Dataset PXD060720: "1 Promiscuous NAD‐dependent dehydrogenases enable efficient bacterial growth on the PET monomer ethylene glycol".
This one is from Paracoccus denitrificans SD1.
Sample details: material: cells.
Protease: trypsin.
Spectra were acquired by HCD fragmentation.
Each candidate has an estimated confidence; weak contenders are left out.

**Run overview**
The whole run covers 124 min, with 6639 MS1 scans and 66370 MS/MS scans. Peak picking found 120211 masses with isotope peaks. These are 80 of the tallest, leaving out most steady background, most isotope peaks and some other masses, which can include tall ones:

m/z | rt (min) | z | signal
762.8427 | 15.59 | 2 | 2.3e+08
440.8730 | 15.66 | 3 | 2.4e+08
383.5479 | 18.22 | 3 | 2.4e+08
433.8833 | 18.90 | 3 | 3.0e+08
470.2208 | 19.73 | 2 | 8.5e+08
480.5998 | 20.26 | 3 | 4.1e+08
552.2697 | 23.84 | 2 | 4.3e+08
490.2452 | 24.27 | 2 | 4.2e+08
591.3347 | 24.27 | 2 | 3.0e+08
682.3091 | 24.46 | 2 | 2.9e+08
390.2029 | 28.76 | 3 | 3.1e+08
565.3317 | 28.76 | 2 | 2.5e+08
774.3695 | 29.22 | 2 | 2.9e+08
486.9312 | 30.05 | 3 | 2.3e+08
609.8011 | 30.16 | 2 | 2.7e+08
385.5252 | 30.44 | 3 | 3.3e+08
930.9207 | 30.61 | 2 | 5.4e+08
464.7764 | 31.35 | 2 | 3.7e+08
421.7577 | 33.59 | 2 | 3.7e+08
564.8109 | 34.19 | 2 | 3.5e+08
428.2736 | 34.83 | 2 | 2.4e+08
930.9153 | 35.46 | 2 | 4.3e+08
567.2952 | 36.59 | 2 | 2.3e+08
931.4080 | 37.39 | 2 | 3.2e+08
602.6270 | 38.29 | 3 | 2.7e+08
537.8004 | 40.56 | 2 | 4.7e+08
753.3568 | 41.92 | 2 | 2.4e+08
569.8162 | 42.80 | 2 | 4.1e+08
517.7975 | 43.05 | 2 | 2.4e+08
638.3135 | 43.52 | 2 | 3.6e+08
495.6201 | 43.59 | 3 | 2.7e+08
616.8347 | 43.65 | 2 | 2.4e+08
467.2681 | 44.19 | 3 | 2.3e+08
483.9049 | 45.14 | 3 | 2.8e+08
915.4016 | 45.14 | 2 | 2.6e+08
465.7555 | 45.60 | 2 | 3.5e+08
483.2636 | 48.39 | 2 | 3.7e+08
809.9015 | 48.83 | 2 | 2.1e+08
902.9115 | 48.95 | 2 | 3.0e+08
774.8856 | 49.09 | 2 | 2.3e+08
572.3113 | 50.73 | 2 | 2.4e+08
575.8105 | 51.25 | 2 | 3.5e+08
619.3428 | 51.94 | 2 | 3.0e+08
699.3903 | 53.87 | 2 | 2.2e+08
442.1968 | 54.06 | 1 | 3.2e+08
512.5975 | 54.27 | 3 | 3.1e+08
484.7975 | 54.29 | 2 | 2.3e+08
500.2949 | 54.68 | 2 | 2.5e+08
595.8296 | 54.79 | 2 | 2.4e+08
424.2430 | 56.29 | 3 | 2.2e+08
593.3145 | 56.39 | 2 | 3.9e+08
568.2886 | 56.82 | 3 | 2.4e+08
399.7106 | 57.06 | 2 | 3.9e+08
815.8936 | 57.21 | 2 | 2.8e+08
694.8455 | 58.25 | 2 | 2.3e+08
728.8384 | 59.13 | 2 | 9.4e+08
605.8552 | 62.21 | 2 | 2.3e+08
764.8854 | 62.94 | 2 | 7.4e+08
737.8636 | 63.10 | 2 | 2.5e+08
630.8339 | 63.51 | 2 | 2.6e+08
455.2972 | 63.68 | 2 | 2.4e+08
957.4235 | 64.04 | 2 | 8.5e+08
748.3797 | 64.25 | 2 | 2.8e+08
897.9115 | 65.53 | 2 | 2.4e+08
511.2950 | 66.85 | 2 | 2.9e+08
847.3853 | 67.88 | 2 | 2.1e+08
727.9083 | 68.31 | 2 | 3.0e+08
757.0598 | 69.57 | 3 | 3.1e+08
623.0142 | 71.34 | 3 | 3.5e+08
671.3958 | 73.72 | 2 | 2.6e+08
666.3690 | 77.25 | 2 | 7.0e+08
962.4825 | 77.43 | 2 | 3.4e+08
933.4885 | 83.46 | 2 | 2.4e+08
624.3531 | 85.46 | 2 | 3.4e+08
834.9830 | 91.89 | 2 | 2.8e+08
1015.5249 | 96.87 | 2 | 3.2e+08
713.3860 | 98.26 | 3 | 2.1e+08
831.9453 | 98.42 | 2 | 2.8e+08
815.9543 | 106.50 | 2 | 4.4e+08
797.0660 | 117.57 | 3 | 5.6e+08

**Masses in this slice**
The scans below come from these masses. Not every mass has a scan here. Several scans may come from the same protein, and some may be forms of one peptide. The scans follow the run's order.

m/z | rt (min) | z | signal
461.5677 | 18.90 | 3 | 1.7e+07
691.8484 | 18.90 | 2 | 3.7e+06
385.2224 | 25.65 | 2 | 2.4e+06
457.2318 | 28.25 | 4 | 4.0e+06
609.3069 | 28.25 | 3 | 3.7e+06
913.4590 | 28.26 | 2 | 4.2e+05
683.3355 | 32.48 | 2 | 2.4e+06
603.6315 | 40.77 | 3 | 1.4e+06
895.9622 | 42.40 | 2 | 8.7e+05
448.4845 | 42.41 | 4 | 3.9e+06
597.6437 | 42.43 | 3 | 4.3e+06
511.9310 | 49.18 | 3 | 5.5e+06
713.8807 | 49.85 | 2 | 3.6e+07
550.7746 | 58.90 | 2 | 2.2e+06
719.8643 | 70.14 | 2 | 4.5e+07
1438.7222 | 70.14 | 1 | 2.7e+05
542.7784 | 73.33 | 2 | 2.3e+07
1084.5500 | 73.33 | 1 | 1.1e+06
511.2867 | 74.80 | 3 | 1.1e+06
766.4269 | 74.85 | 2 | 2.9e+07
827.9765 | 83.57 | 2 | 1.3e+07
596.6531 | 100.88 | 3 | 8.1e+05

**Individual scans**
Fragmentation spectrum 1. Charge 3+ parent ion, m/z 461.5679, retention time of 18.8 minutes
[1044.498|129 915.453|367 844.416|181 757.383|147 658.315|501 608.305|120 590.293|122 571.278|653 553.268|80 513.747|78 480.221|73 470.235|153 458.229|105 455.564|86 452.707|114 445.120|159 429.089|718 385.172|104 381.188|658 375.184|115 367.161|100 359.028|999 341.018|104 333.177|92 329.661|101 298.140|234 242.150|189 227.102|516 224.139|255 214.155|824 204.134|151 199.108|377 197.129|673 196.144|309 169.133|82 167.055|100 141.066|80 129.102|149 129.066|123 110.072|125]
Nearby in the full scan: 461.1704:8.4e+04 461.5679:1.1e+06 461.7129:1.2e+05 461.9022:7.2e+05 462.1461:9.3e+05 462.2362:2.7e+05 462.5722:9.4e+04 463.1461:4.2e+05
Identified fragments: y2 +GK at 204.134 | y3 +E at 333.177 | y4 +H at 470.235 | y5 +T at 571.278 | y6 +S at 658.315 | y6^2+ at 329.661 | y7 +V at 757.383 | y8 +S at 844.416 | y9 +A at 915.453 | y9^2+ at 458.229 | y10 +E at 1044.498 | y11^3+ +P at 381.188 | b2 +QL at 242.150 | y1-H2O at 129.102 | y5-H2O at 553.268 | y10-H2O^2+ at 513.747 | b2-H2O at 224.139 | b6-H2O at 608.305 | a2 at 214.155 | prec-H2O^3+ at 455.564 | internal-PE-CO at 199.108 | internal-PE at 227.102 | internal-PEA at 298.140 | internal-PEAS at 385.172 | immonium H at 110.072
Match: QLPEASVSTHEGK, 0.99
From: D-3-phosphoglycerate dehydrogenase (Pden_0814, A1B082)

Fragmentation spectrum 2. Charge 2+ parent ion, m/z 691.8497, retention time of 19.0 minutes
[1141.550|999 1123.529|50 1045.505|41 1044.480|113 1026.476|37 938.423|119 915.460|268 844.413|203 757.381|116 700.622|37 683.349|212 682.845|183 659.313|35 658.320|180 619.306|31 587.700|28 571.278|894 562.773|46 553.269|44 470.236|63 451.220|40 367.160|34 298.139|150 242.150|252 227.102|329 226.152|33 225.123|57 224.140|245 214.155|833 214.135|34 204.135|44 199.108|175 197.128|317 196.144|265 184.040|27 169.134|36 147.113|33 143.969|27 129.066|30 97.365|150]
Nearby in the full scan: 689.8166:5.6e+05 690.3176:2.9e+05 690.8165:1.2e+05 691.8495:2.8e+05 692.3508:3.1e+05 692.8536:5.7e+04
Same neutral mass as scan 1, in a different charge state and at about the same time. The peaks in common include that scan's y2, y4, y5, y6, y7, y8, y9 and y10.
Identified fragments: y1 +K at 147.113 | y2 +G at 204.135 | y4 +HE at 470.236 | y5 +T at 571.278 | y6 +S at 658.320 | y7 +V at 757.381 | y8 +S at 844.413 | y9 +A at 915.460 | y10 +E at 1044.480 | y11 +P at 1141.550 | b2 +QL at 242.150 | y5-H2O at 553.269 | y10-H2O at 1026.476 | y11-H2O at 1123.529 | y11-NH3^2+ at 562.773 | y12-NH3^2+ at 619.306 | b2-H2O at 224.140 | b2-NH3 at 225.123 | b4-NH3 at 451.220 | a2 at 214.155 | prec-H2O^2+ at 682.845 | prec-NH3^2+ at 683.349 | internal-PE-CO at 199.108 | internal-PE at 227.102 | internal-PEA at 298.139
Match: QLPEASVSTHEGK, 0.99
From: D-3-phosphoglycerate dehydrogenase (Pden_0814, A1B082)

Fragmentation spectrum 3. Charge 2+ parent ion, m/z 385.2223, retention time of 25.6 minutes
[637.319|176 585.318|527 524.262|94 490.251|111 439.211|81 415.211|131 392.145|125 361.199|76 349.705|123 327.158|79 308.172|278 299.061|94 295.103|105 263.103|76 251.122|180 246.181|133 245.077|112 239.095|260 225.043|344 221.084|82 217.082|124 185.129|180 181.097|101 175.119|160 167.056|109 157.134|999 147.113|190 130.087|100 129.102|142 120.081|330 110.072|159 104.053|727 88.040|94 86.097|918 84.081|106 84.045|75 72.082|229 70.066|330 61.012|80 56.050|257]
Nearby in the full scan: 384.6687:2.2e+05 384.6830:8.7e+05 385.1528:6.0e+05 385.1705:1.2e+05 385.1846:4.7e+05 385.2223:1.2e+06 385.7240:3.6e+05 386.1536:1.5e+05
Identified fragments: y1 +K at 147.113 | y3 +HM at 415.211 | y5 +GL at 585.318 | y6^2+ +L at 349.705 | b2 +AL at 185.129 | y1-H2O at 129.102 | y1-NH3 at 130.087 | a2 at 157.134 | internal-GLH at 308.172 | internal-GLHM at 439.211 | immonium K-NH3 at 84.081 | immonium L/I at 86.097 | immonium M at 104.053 | immonium H at 110.072
Match: ALGLHMK, 0.99
From: D-3-phosphoglycerate dehydrogenase (Pden_0814, A1B082)

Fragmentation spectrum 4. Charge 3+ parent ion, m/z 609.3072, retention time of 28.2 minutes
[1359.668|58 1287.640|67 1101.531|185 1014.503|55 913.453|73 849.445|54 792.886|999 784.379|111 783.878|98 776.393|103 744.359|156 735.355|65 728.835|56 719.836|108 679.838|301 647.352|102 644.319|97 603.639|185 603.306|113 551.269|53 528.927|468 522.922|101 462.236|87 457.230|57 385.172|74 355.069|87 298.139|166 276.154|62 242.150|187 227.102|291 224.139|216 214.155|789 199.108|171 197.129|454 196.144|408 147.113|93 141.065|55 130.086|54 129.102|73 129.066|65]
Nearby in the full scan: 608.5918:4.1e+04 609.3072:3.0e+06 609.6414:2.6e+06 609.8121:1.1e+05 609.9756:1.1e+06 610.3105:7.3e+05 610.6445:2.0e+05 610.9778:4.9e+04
Against scan 2, the neutral mass is about 443.21 Da heavier. The peaks in common include that scan's b2 and y1. Moved by the same mass: scan 2's y2 to 647.352 (y5 here), y5 to 1014.503 (y8 here), y6 to 1101.531 (y9 here), y8 to 1287.640 (y11 here).
Identified fragments: y1 +K at 147.113 | y2 +E at 276.154 | y3 +W at 462.236 | y5 +GK at 647.352 | y6 +E at 776.393 | y7^2+ +H at 457.230 | y8 +T at 1014.503 | y9 +S at 1101.531 | y9^2+ at 551.269 | y11 +SV at 1287.640 | y11^2+ at 644.319 | y12^2+ +A at 679.838 | y13^2+ +E at 744.359 | y14^2+ +P at 792.886 | y14^3+ at 528.927 | b2 +QL at 242.150 | b9 at 913.453 | y1-H2O at 129.102 | y1-NH3 at 130.086 | y13-H2O^2+ at 735.355 | y14-H2O^2+ at 783.878 | y14-NH3^2+ at 784.379 | b2-H2O at 224.139 | a2 at 214.155 | prec-H2O^3+ at 603.306 | internal-PE-CO at 199.108 | internal-PE at 227.102 | internal-PEA at 298.139 | internal-PEAS at 385.172 | prec-H2O^3+ isotope at 603.639
Match: QLPEASVSTHEGKWEK, 0.99
From: D-3-phosphoglycerate dehydrogenase (Pden_0814, A1B082)

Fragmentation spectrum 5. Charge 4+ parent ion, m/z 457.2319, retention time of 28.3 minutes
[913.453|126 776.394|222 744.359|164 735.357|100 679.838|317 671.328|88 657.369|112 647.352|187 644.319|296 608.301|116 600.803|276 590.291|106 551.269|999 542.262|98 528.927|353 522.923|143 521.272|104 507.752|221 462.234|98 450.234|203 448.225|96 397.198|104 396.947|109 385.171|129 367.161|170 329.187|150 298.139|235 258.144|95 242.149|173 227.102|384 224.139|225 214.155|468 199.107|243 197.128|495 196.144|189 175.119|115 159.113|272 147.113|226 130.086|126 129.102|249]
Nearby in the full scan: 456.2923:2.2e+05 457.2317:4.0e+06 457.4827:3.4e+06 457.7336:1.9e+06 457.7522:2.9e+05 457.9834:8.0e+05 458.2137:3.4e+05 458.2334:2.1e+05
The same neutral mass as scan 4, in a different charge state and at about the same time. Recurring here: that scan's y3, y5, y6, y9^2+, y11^2+, y12^2+, y13^2+ and y14^3+.
Identified fragments: y1 +K at 147.113 | y3 +WE at 462.234 | y5 +GK at 647.352 | y6 +E at 776.394 | y8^2+ +TH at 507.752 | y9^2+ +S at 551.269 | y10^2+ +V at 600.803 | y11^2+ +S at 644.319 | y12^2+ +A at 679.838 | y13^2+ +E at 744.359 | y14^3+ +P at 528.927 | y14^4+ at 396.947 | b2 +QL at 242.149 | b11^2+ at 590.291 | y1-H2O at 129.102 | y1-NH3 at 130.086 | y2-H2O at 258.144 | y7-H2O^2+ at 448.225 | y9-H2O^2+ at 542.262 | y12-NH3^2+ at 671.328 | y13-H2O^2+ at 735.357 | b2-H2O at 224.139 | b4-H2O at 450.234 | b5-H2O at 521.272 | b6-H2O at 608.301 | a2 at 214.155 | prec^2+ at 913.453 | internal-PE-CO at 199.107 | internal-PE at 227.102 | internal-PEA at 298.139 | internal-PEAS at 385.171 | y14^4+ isotope at 397.198
Match: QLPEASVSTHEGKWEK, 0.99
From: D-3-phosphoglycerate dehydrogenase (Pden_0814, A1B082)

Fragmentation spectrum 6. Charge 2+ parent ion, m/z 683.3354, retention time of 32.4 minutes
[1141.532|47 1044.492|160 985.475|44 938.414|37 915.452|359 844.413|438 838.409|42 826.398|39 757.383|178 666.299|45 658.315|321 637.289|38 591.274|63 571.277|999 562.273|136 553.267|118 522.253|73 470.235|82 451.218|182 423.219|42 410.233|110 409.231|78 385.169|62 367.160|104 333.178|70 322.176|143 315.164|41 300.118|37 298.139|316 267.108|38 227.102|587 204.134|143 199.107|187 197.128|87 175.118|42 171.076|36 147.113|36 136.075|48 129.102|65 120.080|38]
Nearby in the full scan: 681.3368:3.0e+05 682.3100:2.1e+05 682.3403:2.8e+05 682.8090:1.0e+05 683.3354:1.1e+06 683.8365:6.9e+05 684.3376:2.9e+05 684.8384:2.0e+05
Compared with scan 1, this peptide measures about 17.03 Da lighter. Recurring here: that scan's y3, y4, y5, y6, y7, y8, y9 and y10.
Identified fragments: y1 +K at 147.113 | y2 +G at 204.134 | y3 +E at 333.178 | y4 +H at 470.235 | y5 +T at 571.277 | y6 +S at 658.315 | y7 +V at 757.383 | y8 +S at 844.413 | y9 +A at 915.452 | y10 +E at 1044.492 | b3 +[Gln->pyro-Glu]-QLP at 322.176 | b4 +E at 451.218 | b5 +A at 522.253 | y1-H2O at 129.102 | y3-H2O at 315.164 | y5-H2O at 553.267 | y8-H2O at 826.398 | y11-H2O^2+ at 562.273 | b6-H2O at 591.274 | a2 at 197.128 | internal-PE-CO at 199.107 | internal-PE at 227.102 | internal-HE at 267.108 | internal-PEA at 298.139 | internal-PEAS at 385.169
Match: [Gln->pyro-Glu]-QLPEASVSTHEGK, 0.99
From: D-3-phosphoglycerate dehydrogenase (Pden_0814, A1B082)

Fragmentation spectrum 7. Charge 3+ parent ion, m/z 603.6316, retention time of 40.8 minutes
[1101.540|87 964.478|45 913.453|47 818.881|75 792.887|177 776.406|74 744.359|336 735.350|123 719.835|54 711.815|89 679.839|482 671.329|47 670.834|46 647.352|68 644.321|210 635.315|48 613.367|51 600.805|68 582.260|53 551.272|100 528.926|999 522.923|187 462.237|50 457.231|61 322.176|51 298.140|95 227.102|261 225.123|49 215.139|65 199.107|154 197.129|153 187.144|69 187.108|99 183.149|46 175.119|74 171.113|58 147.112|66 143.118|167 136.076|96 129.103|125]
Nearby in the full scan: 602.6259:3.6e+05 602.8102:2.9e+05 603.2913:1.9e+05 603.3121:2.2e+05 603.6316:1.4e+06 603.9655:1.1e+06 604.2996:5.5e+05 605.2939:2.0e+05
Relative to scan 5, this peptide measures about 17.03 Da lighter. Recurring here: that scan's y3, y5, y9^2+, y10^2+, y11^2+, y12^2+, y13^2+ and y14^3+. Shifted by that mass: that scan's b2 to 225.123.
Identified fragments: y1 +K at 147.112 | y3 +WE at 462.237 | y5 +GK at 647.352 | y7 +HE at 913.453 | y7^2+ at 457.231 | y9 +ST at 1101.540 | y9^2+ at 551.272 | y10^2+ +V at 600.805 | y11^2+ +S at 644.321 | y12^2+ +A at 679.839 | y13^2+ +E at 744.359 | y14^2+ +P at 792.887 | y14^3+ at 528.926 | b2 +[Gln->pyro-Glu]-QL at 225.123 | b3 +P at 322.176 | y1-H2O at 129.103 | y11-H2O^2+ at 635.315 | y12-H2O^2+ at 670.834 | y12-NH3^2+ at 671.329 | y13-H2O^2+ at 735.350 | a2 at 197.129 | internal-SV at 187.108 | internal-PE-CO at 199.107 | internal-PE at 227.102 | internal-PEA at 298.140
Match: [Gln->pyro-Glu]-QLPEASVSTHEGKWEK, 0.99
From: D-3-phosphoglycerate dehydrogenase (Pden_0814, A1B082)

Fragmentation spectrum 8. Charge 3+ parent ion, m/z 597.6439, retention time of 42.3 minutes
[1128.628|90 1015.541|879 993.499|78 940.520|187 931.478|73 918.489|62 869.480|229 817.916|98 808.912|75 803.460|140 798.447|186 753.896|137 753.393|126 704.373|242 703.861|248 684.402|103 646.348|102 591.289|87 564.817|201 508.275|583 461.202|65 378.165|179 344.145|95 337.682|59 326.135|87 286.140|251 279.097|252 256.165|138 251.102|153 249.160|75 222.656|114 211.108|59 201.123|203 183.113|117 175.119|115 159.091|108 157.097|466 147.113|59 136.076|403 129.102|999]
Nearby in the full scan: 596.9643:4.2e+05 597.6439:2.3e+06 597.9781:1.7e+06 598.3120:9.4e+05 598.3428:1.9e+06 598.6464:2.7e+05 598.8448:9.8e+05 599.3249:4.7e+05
Identified fragments: y1 +K at 147.113 | y7 at 803.460 | y8 +D at 918.489 | y9 +P at 1015.541 | y9^2+ at 508.275 | y10 +L at 1128.628 | y10^2+ at 564.817 | y11^2+ +Y at 646.348 | y12^2+ +D at 703.861 | y13^2+ +V at 753.393 | y14^2+ +E at 817.916 | b2 +GV at 157.097 | b3 +E at 286.140 | y14-H2O^2+ at 808.912 | a2 at 129.102 | internal-DY-CO at 251.102 | internal-DY at 279.097 | internal-EVD-H2O at 326.135 | internal-EVD at 344.145 | internal-VDY at 378.165 | immonium Y at 136.076 | y13^2+ isotope at 753.896
Match: GVEVDYLPDVGKDKEK, 0.99
From: D-3-phosphoglycerate dehydrogenase (Pden_0814, A1B082)
Looks chimeric with: AALAANGPLIER (2+), giving y1 at 175.119 | b3 at 256.165 | y6 at 684.402 | y7 at 798.447 | y8 at 869.480 | y9 at 940.520

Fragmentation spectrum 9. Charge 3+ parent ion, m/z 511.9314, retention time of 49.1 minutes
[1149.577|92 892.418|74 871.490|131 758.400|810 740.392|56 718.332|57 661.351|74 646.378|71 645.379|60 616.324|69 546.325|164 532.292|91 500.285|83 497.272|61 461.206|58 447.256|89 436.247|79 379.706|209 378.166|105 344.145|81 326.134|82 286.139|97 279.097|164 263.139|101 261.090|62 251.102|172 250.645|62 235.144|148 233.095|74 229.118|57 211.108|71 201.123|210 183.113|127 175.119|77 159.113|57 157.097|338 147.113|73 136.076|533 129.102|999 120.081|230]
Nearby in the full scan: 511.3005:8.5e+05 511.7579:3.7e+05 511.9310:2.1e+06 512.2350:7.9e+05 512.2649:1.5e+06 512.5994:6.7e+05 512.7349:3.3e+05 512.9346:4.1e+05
Against scan 8, the neutral mass is about 257.14 Da lighter. The peaks in common include scan 8's b2, b3 and y1. Shifted by that mass, divided by the ion's charge: that scan's y7 to 546.325 (y5 here), y8 to 661.351 (y6 here), y9 to 758.400 (y7 here), y9^2+ to 379.706 (y7^2+ here), y10 to 871.490 (y8 here).
Identified fragments: y1 +K at 147.113 | y4 +GKD at 447.256 | y5 +V at 546.325 | y6 +D at 661.351 | y7 +P at 758.400 | y7^2+ at 379.706 | y8 +L at 871.490 | y8^2+ at 436.247 | y10 +DY at 1149.577 | b2 +GV at 157.097 | b3 +E at 286.139 | y7-H2O at 740.392 | a2 at 129.102 | internal-VE-CO at 201.123 | internal-VE-H2O at 211.108 | internal-VE at 229.118 | internal-DY-CO at 251.102 | internal-DY at 279.097 | internal-EVD-H2O at 326.134 | internal-EVD at 344.145 | internal-VDY at 378.166 | internal-PDVGK at 497.272 | immonium Y at 136.076
Match: GVEVDYLPDVGKDK, 0.99
From: D-3-phosphoglycerate dehydrogenase (Pden_0814, A1B082)

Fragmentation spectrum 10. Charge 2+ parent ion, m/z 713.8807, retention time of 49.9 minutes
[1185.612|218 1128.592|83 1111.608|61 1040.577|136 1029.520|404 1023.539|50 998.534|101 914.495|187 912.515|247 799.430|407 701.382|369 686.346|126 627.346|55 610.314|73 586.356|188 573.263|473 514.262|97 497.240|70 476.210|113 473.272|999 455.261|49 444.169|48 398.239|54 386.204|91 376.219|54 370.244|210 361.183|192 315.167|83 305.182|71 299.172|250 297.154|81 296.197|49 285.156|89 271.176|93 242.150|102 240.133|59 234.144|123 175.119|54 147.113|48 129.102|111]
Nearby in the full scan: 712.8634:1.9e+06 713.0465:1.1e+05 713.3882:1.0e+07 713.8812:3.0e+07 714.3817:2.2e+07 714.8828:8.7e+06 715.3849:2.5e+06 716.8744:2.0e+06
Identified fragments: y1 +K at 147.113 | y2 +S at 234.144 | y3 +A at 305.182 | y4 +A at 376.219 | y5 +P at 473.272 | y6 +I at 586.356 | y7 +D at 701.382 | y9 +NV at 914.495 | y10 +D at 1029.520 | y11 +V at 1128.592 | y12 +G at 1185.612 | b3 +AGI at 242.150 | b4 +G at 299.172 | b5 +V at 398.239 | y1-H2O at 129.102 | y5-H2O at 455.261 | a4 at 271.176 | a5 at 370.244 | internal-PAA at 240.133 | internal-DNVD at 444.169
Match: AGIGVDNVDIPAASK, 0.99
From: D-3-phosphoglycerate dehydrogenase (Pden_0814, A1B082)

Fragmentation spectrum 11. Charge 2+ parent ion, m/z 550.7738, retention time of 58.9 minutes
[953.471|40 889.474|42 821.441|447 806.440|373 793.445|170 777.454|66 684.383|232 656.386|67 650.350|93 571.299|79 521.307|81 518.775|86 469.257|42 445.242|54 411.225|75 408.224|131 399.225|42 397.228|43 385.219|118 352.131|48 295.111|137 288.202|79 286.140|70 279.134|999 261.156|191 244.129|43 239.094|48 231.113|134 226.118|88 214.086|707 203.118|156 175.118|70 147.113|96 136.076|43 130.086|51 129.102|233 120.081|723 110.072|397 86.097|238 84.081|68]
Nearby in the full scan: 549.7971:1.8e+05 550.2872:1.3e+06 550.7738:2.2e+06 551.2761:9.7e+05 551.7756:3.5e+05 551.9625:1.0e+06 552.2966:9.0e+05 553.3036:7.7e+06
Identified fragments: y1 +K at 147.113 | y2 +N at 261.156 | y3 +F at 408.224 | y4 +L at 521.307 | y5 +E at 650.350 | y7 +GV at 806.440 | y8 +M[Oxidation] at 953.471 | b2 +FM[Oxidation] at 295.111 | b3 +G at 352.131 | y1-H2O at 129.102 | y1-NH3 at 130.086 | y2-NH3 at 244.129 | y8-CH4SO at 889.474 | b2-CH4SO at 231.113 | prec-CH4SO^2+ at 518.775 | internal-GVE at 286.140 | internal-GVEL at 399.225 | immonium K-NH3 at 84.081 | immonium L/I at 86.097 | immonium F at 120.081
Match: FM[Oxidation]GVELFNK, 0.99
From: D-3-phosphoglycerate dehydrogenase (Pden_0814, A1B082)

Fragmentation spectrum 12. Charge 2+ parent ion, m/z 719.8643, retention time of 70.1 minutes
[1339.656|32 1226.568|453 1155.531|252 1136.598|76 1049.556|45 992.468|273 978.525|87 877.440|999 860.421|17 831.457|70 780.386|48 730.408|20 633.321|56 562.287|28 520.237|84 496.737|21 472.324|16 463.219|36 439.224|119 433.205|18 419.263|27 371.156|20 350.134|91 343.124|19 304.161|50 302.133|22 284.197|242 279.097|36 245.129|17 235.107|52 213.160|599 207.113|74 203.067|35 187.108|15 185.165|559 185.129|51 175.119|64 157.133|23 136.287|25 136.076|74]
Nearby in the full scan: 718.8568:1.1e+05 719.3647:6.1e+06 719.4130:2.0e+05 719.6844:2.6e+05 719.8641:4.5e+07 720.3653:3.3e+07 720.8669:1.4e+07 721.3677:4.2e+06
Identified fragments: y1 +R at 175.119 | y2 +E at 304.161 | y3 +E at 433.205 | y4 +S at 520.237 | y5 +L at 633.321 | y6 +F at 780.386 | y7 +P at 877.440 | y7^2+ at 439.224 | y8 +D at 992.468 | y8^2+ at 496.737 | y9 +Y at 1155.531 | y10 +A at 1226.568 | y11 +L at 1339.656 | b2 +VL at 213.160 | b3 +A at 284.197 | b5 +YD at 562.287 | y7-NH3 at 860.421 | a2 at 185.165 | internal-LA-CO at 157.133 | internal-LA at 185.129 | internal-AY-CO at 207.113 | internal-AY at 235.107 | internal-PF at 245.129 | internal-YD at 279.097 | internal-AYD at 350.134 | internal-LAYD at 463.219 | immonium Y at 136.076
Match: VLAYDPFLSEER, 0.99
From: D-3-phosphoglycerate dehydrogenase (Pden_0814, A1B082)

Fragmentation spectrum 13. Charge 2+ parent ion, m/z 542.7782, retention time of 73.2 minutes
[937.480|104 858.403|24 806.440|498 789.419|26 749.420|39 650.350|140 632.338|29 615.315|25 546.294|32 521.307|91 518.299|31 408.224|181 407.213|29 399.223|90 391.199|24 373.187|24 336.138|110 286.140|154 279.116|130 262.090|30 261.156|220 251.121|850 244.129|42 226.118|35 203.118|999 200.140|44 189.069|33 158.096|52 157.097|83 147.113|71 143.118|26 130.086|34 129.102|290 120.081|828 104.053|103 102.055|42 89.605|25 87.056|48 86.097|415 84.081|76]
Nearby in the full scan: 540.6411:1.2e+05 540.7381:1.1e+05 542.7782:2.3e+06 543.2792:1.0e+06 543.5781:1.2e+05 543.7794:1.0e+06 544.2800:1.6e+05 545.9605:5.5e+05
Against scan 11, the neutral mass is about 15.99 Da lighter. The peaks in common include scan 11's y1, y2, y3, y4, y5 and y7. Moved by the same mass: scan 11's b2 to 279.116, b3 to 336.138, y8 to 937.480.
Identified fragments: y1 +K at 147.113 | y2 +N at 261.156 | y3 +F at 408.224 | y4 +L at 521.307 | y5 +E at 650.350 | y6 +V at 749.420 | y7 +G at 806.440 | y8 +M at 937.480 | b2 +FM at 279.116 | b3 +G at 336.138 | y1-H2O at 129.102 | y1-NH3 at 130.086 | y2-NH3 at 244.129 | y3-NH3 at 391.199 | y5-H2O at 632.338 | y7-NH3 at 789.419 | a2 at 251.121 | internal-GV at 157.097 | internal-MG at 189.069 | internal-GVE at 286.140 | internal-GVEL at 399.223 | immonium K-NH3 at 84.081 | immonium L/I at 86.097 | immonium N at 87.056 | immonium E at 102.055 | immonium M at 104.053 | immonium F at 120.081
Match: FMGVELFNK, 0.99
From: D-3-phosphoglycerate dehydrogenase (Pden_0814, A1B082)

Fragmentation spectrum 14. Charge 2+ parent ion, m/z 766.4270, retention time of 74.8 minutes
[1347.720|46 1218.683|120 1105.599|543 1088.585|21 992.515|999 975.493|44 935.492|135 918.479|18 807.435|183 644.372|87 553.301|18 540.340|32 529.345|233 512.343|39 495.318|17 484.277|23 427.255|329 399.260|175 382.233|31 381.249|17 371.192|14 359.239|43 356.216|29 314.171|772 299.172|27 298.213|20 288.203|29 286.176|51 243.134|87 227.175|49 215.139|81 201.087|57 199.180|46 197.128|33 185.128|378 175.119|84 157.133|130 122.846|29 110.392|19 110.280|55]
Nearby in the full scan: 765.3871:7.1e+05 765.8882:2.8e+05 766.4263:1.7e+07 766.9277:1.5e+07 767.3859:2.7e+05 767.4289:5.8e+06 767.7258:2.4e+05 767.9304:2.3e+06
Identified fragments: y1 +R at 175.119 | y2 +I at 288.203 | y3 +A at 359.239 | y5 +GL at 529.345 | y6 +D at 644.372 | y7 +Y at 807.435 | y8 +Q at 935.492 | y9 +G at 992.515 | y10 +I at 1105.599 | y10^2+ at 553.301 | y11 +I at 1218.683 | y12 +E at 1347.720 | b2 +LA at 185.128 | b3 +E at 314.171 | b4 +I at 427.255 | b5 +I at 540.340 | y9-NH3 at 975.493 | a2 at 157.133 | a3 at 286.176 | a4 at 399.260 | a5 at 512.343 | internal-II-CO at 199.180 | internal-AE at 201.087 | internal-EI-CO at 215.139 | internal-II at 227.175 | internal-EI at 243.134 | internal-LAI at 298.213 | internal-IGQ at 299.172 | internal-EII at 356.216
Match: LAEIIGQYDGLAIR, 0.99
From: D-3-phosphoglycerate dehydrogenase (Pden_0814, A1B082)

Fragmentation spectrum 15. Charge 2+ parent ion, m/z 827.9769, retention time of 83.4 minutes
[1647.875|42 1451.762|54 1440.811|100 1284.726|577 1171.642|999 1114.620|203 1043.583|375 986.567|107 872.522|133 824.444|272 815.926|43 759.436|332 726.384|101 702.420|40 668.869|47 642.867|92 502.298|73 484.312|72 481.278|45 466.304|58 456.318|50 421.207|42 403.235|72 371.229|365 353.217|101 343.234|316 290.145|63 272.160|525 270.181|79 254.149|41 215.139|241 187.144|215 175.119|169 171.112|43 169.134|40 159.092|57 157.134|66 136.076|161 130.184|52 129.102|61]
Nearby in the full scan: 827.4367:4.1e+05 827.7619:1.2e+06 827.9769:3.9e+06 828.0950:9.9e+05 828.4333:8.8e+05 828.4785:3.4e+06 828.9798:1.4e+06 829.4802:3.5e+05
Identified fragments: y1 +R at 175.119 | y2 +D at 290.145 | y4 +VI at 502.298 | y6 +SI at 702.420 | y7 +G at 759.436 | y8 +I at 872.522 | y9 +N at 986.567 | y10 +G at 1043.583 | y11 +A at 1114.620 | y12 +G at 1171.642 | y13 +I at 1284.726 | y13^2+ at 642.867 | y15 +GV at 1440.811 | b2 +TL at 215.139 | b3 +G at 272.160 | b4 +V at 371.229 | b5 +I at 484.312 | b3-H2O at 254.149 | b4-H2O at 353.217 | b5-H2O at 466.304 | a2 at 187.144 | a4 at 343.234 | a5 at 456.318 | internal-LG at 171.112 | internal-LGV at 270.181
Match: TLGVIGAGNIGSIVIDR, 0.99
From: D-3-phosphoglycerate dehydrogenase (Pden_0814, A1B082)

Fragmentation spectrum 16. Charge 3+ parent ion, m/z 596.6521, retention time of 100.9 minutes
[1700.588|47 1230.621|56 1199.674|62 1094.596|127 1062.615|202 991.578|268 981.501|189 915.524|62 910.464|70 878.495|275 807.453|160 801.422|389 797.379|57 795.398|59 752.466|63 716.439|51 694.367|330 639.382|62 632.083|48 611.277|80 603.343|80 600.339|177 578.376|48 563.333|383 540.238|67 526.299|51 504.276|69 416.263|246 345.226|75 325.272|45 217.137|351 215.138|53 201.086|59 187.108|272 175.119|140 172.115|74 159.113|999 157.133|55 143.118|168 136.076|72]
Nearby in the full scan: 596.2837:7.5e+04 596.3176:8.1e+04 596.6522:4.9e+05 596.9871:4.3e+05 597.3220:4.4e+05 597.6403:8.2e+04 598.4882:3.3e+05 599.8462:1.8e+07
Identified fragments: y1 +R at 175.119 | y3 +VA at 345.226 | y4 +A at 416.263 | y5 +F at 563.333 | y6 +M at 694.367 | y7 +L at 807.453 | y8 +A at 878.495 | y9 +I at 991.578 | y10 +A at 1062.615 | y11 +H at 1199.674 | y11^2+ at 600.339 | y15^2+ at 801.422 | b2 +SV at 187.108 | b8 at 797.379 | b9 +I at 910.464 | b10 +A at 981.501 | b11 +L at 1094.596 | a2 at 159.113 | internal-AE at 201.086
Match: SVTTAEHAIALMFAVAR, 0.99
From: D-3-phosphoglycerate dehydrogenase (Pden_0814, A1B082)

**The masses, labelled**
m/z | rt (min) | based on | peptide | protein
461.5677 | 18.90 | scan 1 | QLPEASVSTHEGK | D-3-phosphoglycerate dehydrogenase (A1B082)
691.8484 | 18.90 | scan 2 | QLPEASVSTHEGK | D-3-phosphoglycerate dehydrogenase (A1B082)
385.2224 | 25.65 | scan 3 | ALGLHMK | D-3-phosphoglycerate dehydrogenase (A1B082)
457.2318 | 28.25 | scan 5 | QLPEASVSTHEGKWEK | D-3-phosphoglycerate dehydrogenase (A1B082)
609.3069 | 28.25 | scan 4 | QLPEASVSTHEGKWEK | D-3-phosphoglycerate dehydrogenase (A1B082)
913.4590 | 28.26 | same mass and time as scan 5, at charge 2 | QLPEASVSTHEGKWEK | D-3-phosphoglycerate dehydrogenase (A1B082)
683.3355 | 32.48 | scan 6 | [Gln->pyro-Glu]-QLPEASVSTHEGK | D-3-phosphoglycerate dehydrogenase (A1B082)
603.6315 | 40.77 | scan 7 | [Gln->pyro-Glu]-QLPEASVSTHEGKWEK | D-3-phosphoglycerate dehydrogenase (A1B082)
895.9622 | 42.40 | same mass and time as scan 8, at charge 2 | GVEVDYLPDVGKDKEK | D-3-phosphoglycerate dehydrogenase (A1B082)
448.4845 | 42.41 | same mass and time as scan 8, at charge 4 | GVEVDYLPDVGKDKEK | D-3-phosphoglycerate dehydrogenase (A1B082)
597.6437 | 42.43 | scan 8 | GVEVDYLPDVGKDKEK | D-3-phosphoglycerate dehydrogenase (A1B082)
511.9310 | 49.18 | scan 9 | GVEVDYLPDVGKDK | D-3-phosphoglycerate dehydrogenase (A1B082)
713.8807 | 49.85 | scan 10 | AGIGVDNVDIPAASK | D-3-phosphoglycerate dehydrogenase (A1B082)
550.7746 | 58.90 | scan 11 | FM[Oxidation]GVELFNK | D-3-phosphoglycerate dehydrogenase (A1B082)
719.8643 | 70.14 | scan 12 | VLAYDPFLSEER | D-3-phosphoglycerate dehydrogenase (A1B082)
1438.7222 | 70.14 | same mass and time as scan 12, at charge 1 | VLAYDPFLSEER | D-3-phosphoglycerate dehydrogenase (A1B082)
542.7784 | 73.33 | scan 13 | FMGVELFNK | D-3-phosphoglycerate dehydrogenase (A1B082)
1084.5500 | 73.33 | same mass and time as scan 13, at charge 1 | FMGVELFNK | D-3-phosphoglycerate dehydrogenase (A1B082)
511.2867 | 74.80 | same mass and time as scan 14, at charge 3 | LAEIIGQYDGLAIR | D-3-phosphoglycerate dehydrogenase (A1B082)
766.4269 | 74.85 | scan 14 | LAEIIGQYDGLAIR | D-3-phosphoglycerate dehydrogenase (A1B082)
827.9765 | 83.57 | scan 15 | TLGVIGAGNIGSIVIDR | D-3-phosphoglycerate dehydrogenase (A1B082)
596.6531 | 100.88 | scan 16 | SVTTAEHAIALMFAVAR | D-3-phosphoglycerate dehydrogenase (A1B082)

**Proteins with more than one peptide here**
- Scans 1, 2, 3, 4, 5, 6, 7, 8, 9, 10, 11, 12, 13, 14, 15 and 16: 11 peptides of D-3-phosphoglycerate dehydrogenase (Pden_0814, A1B082). These scans cover residues 22-51, 73-87, 100-132 and 135-179 of its 529 residues.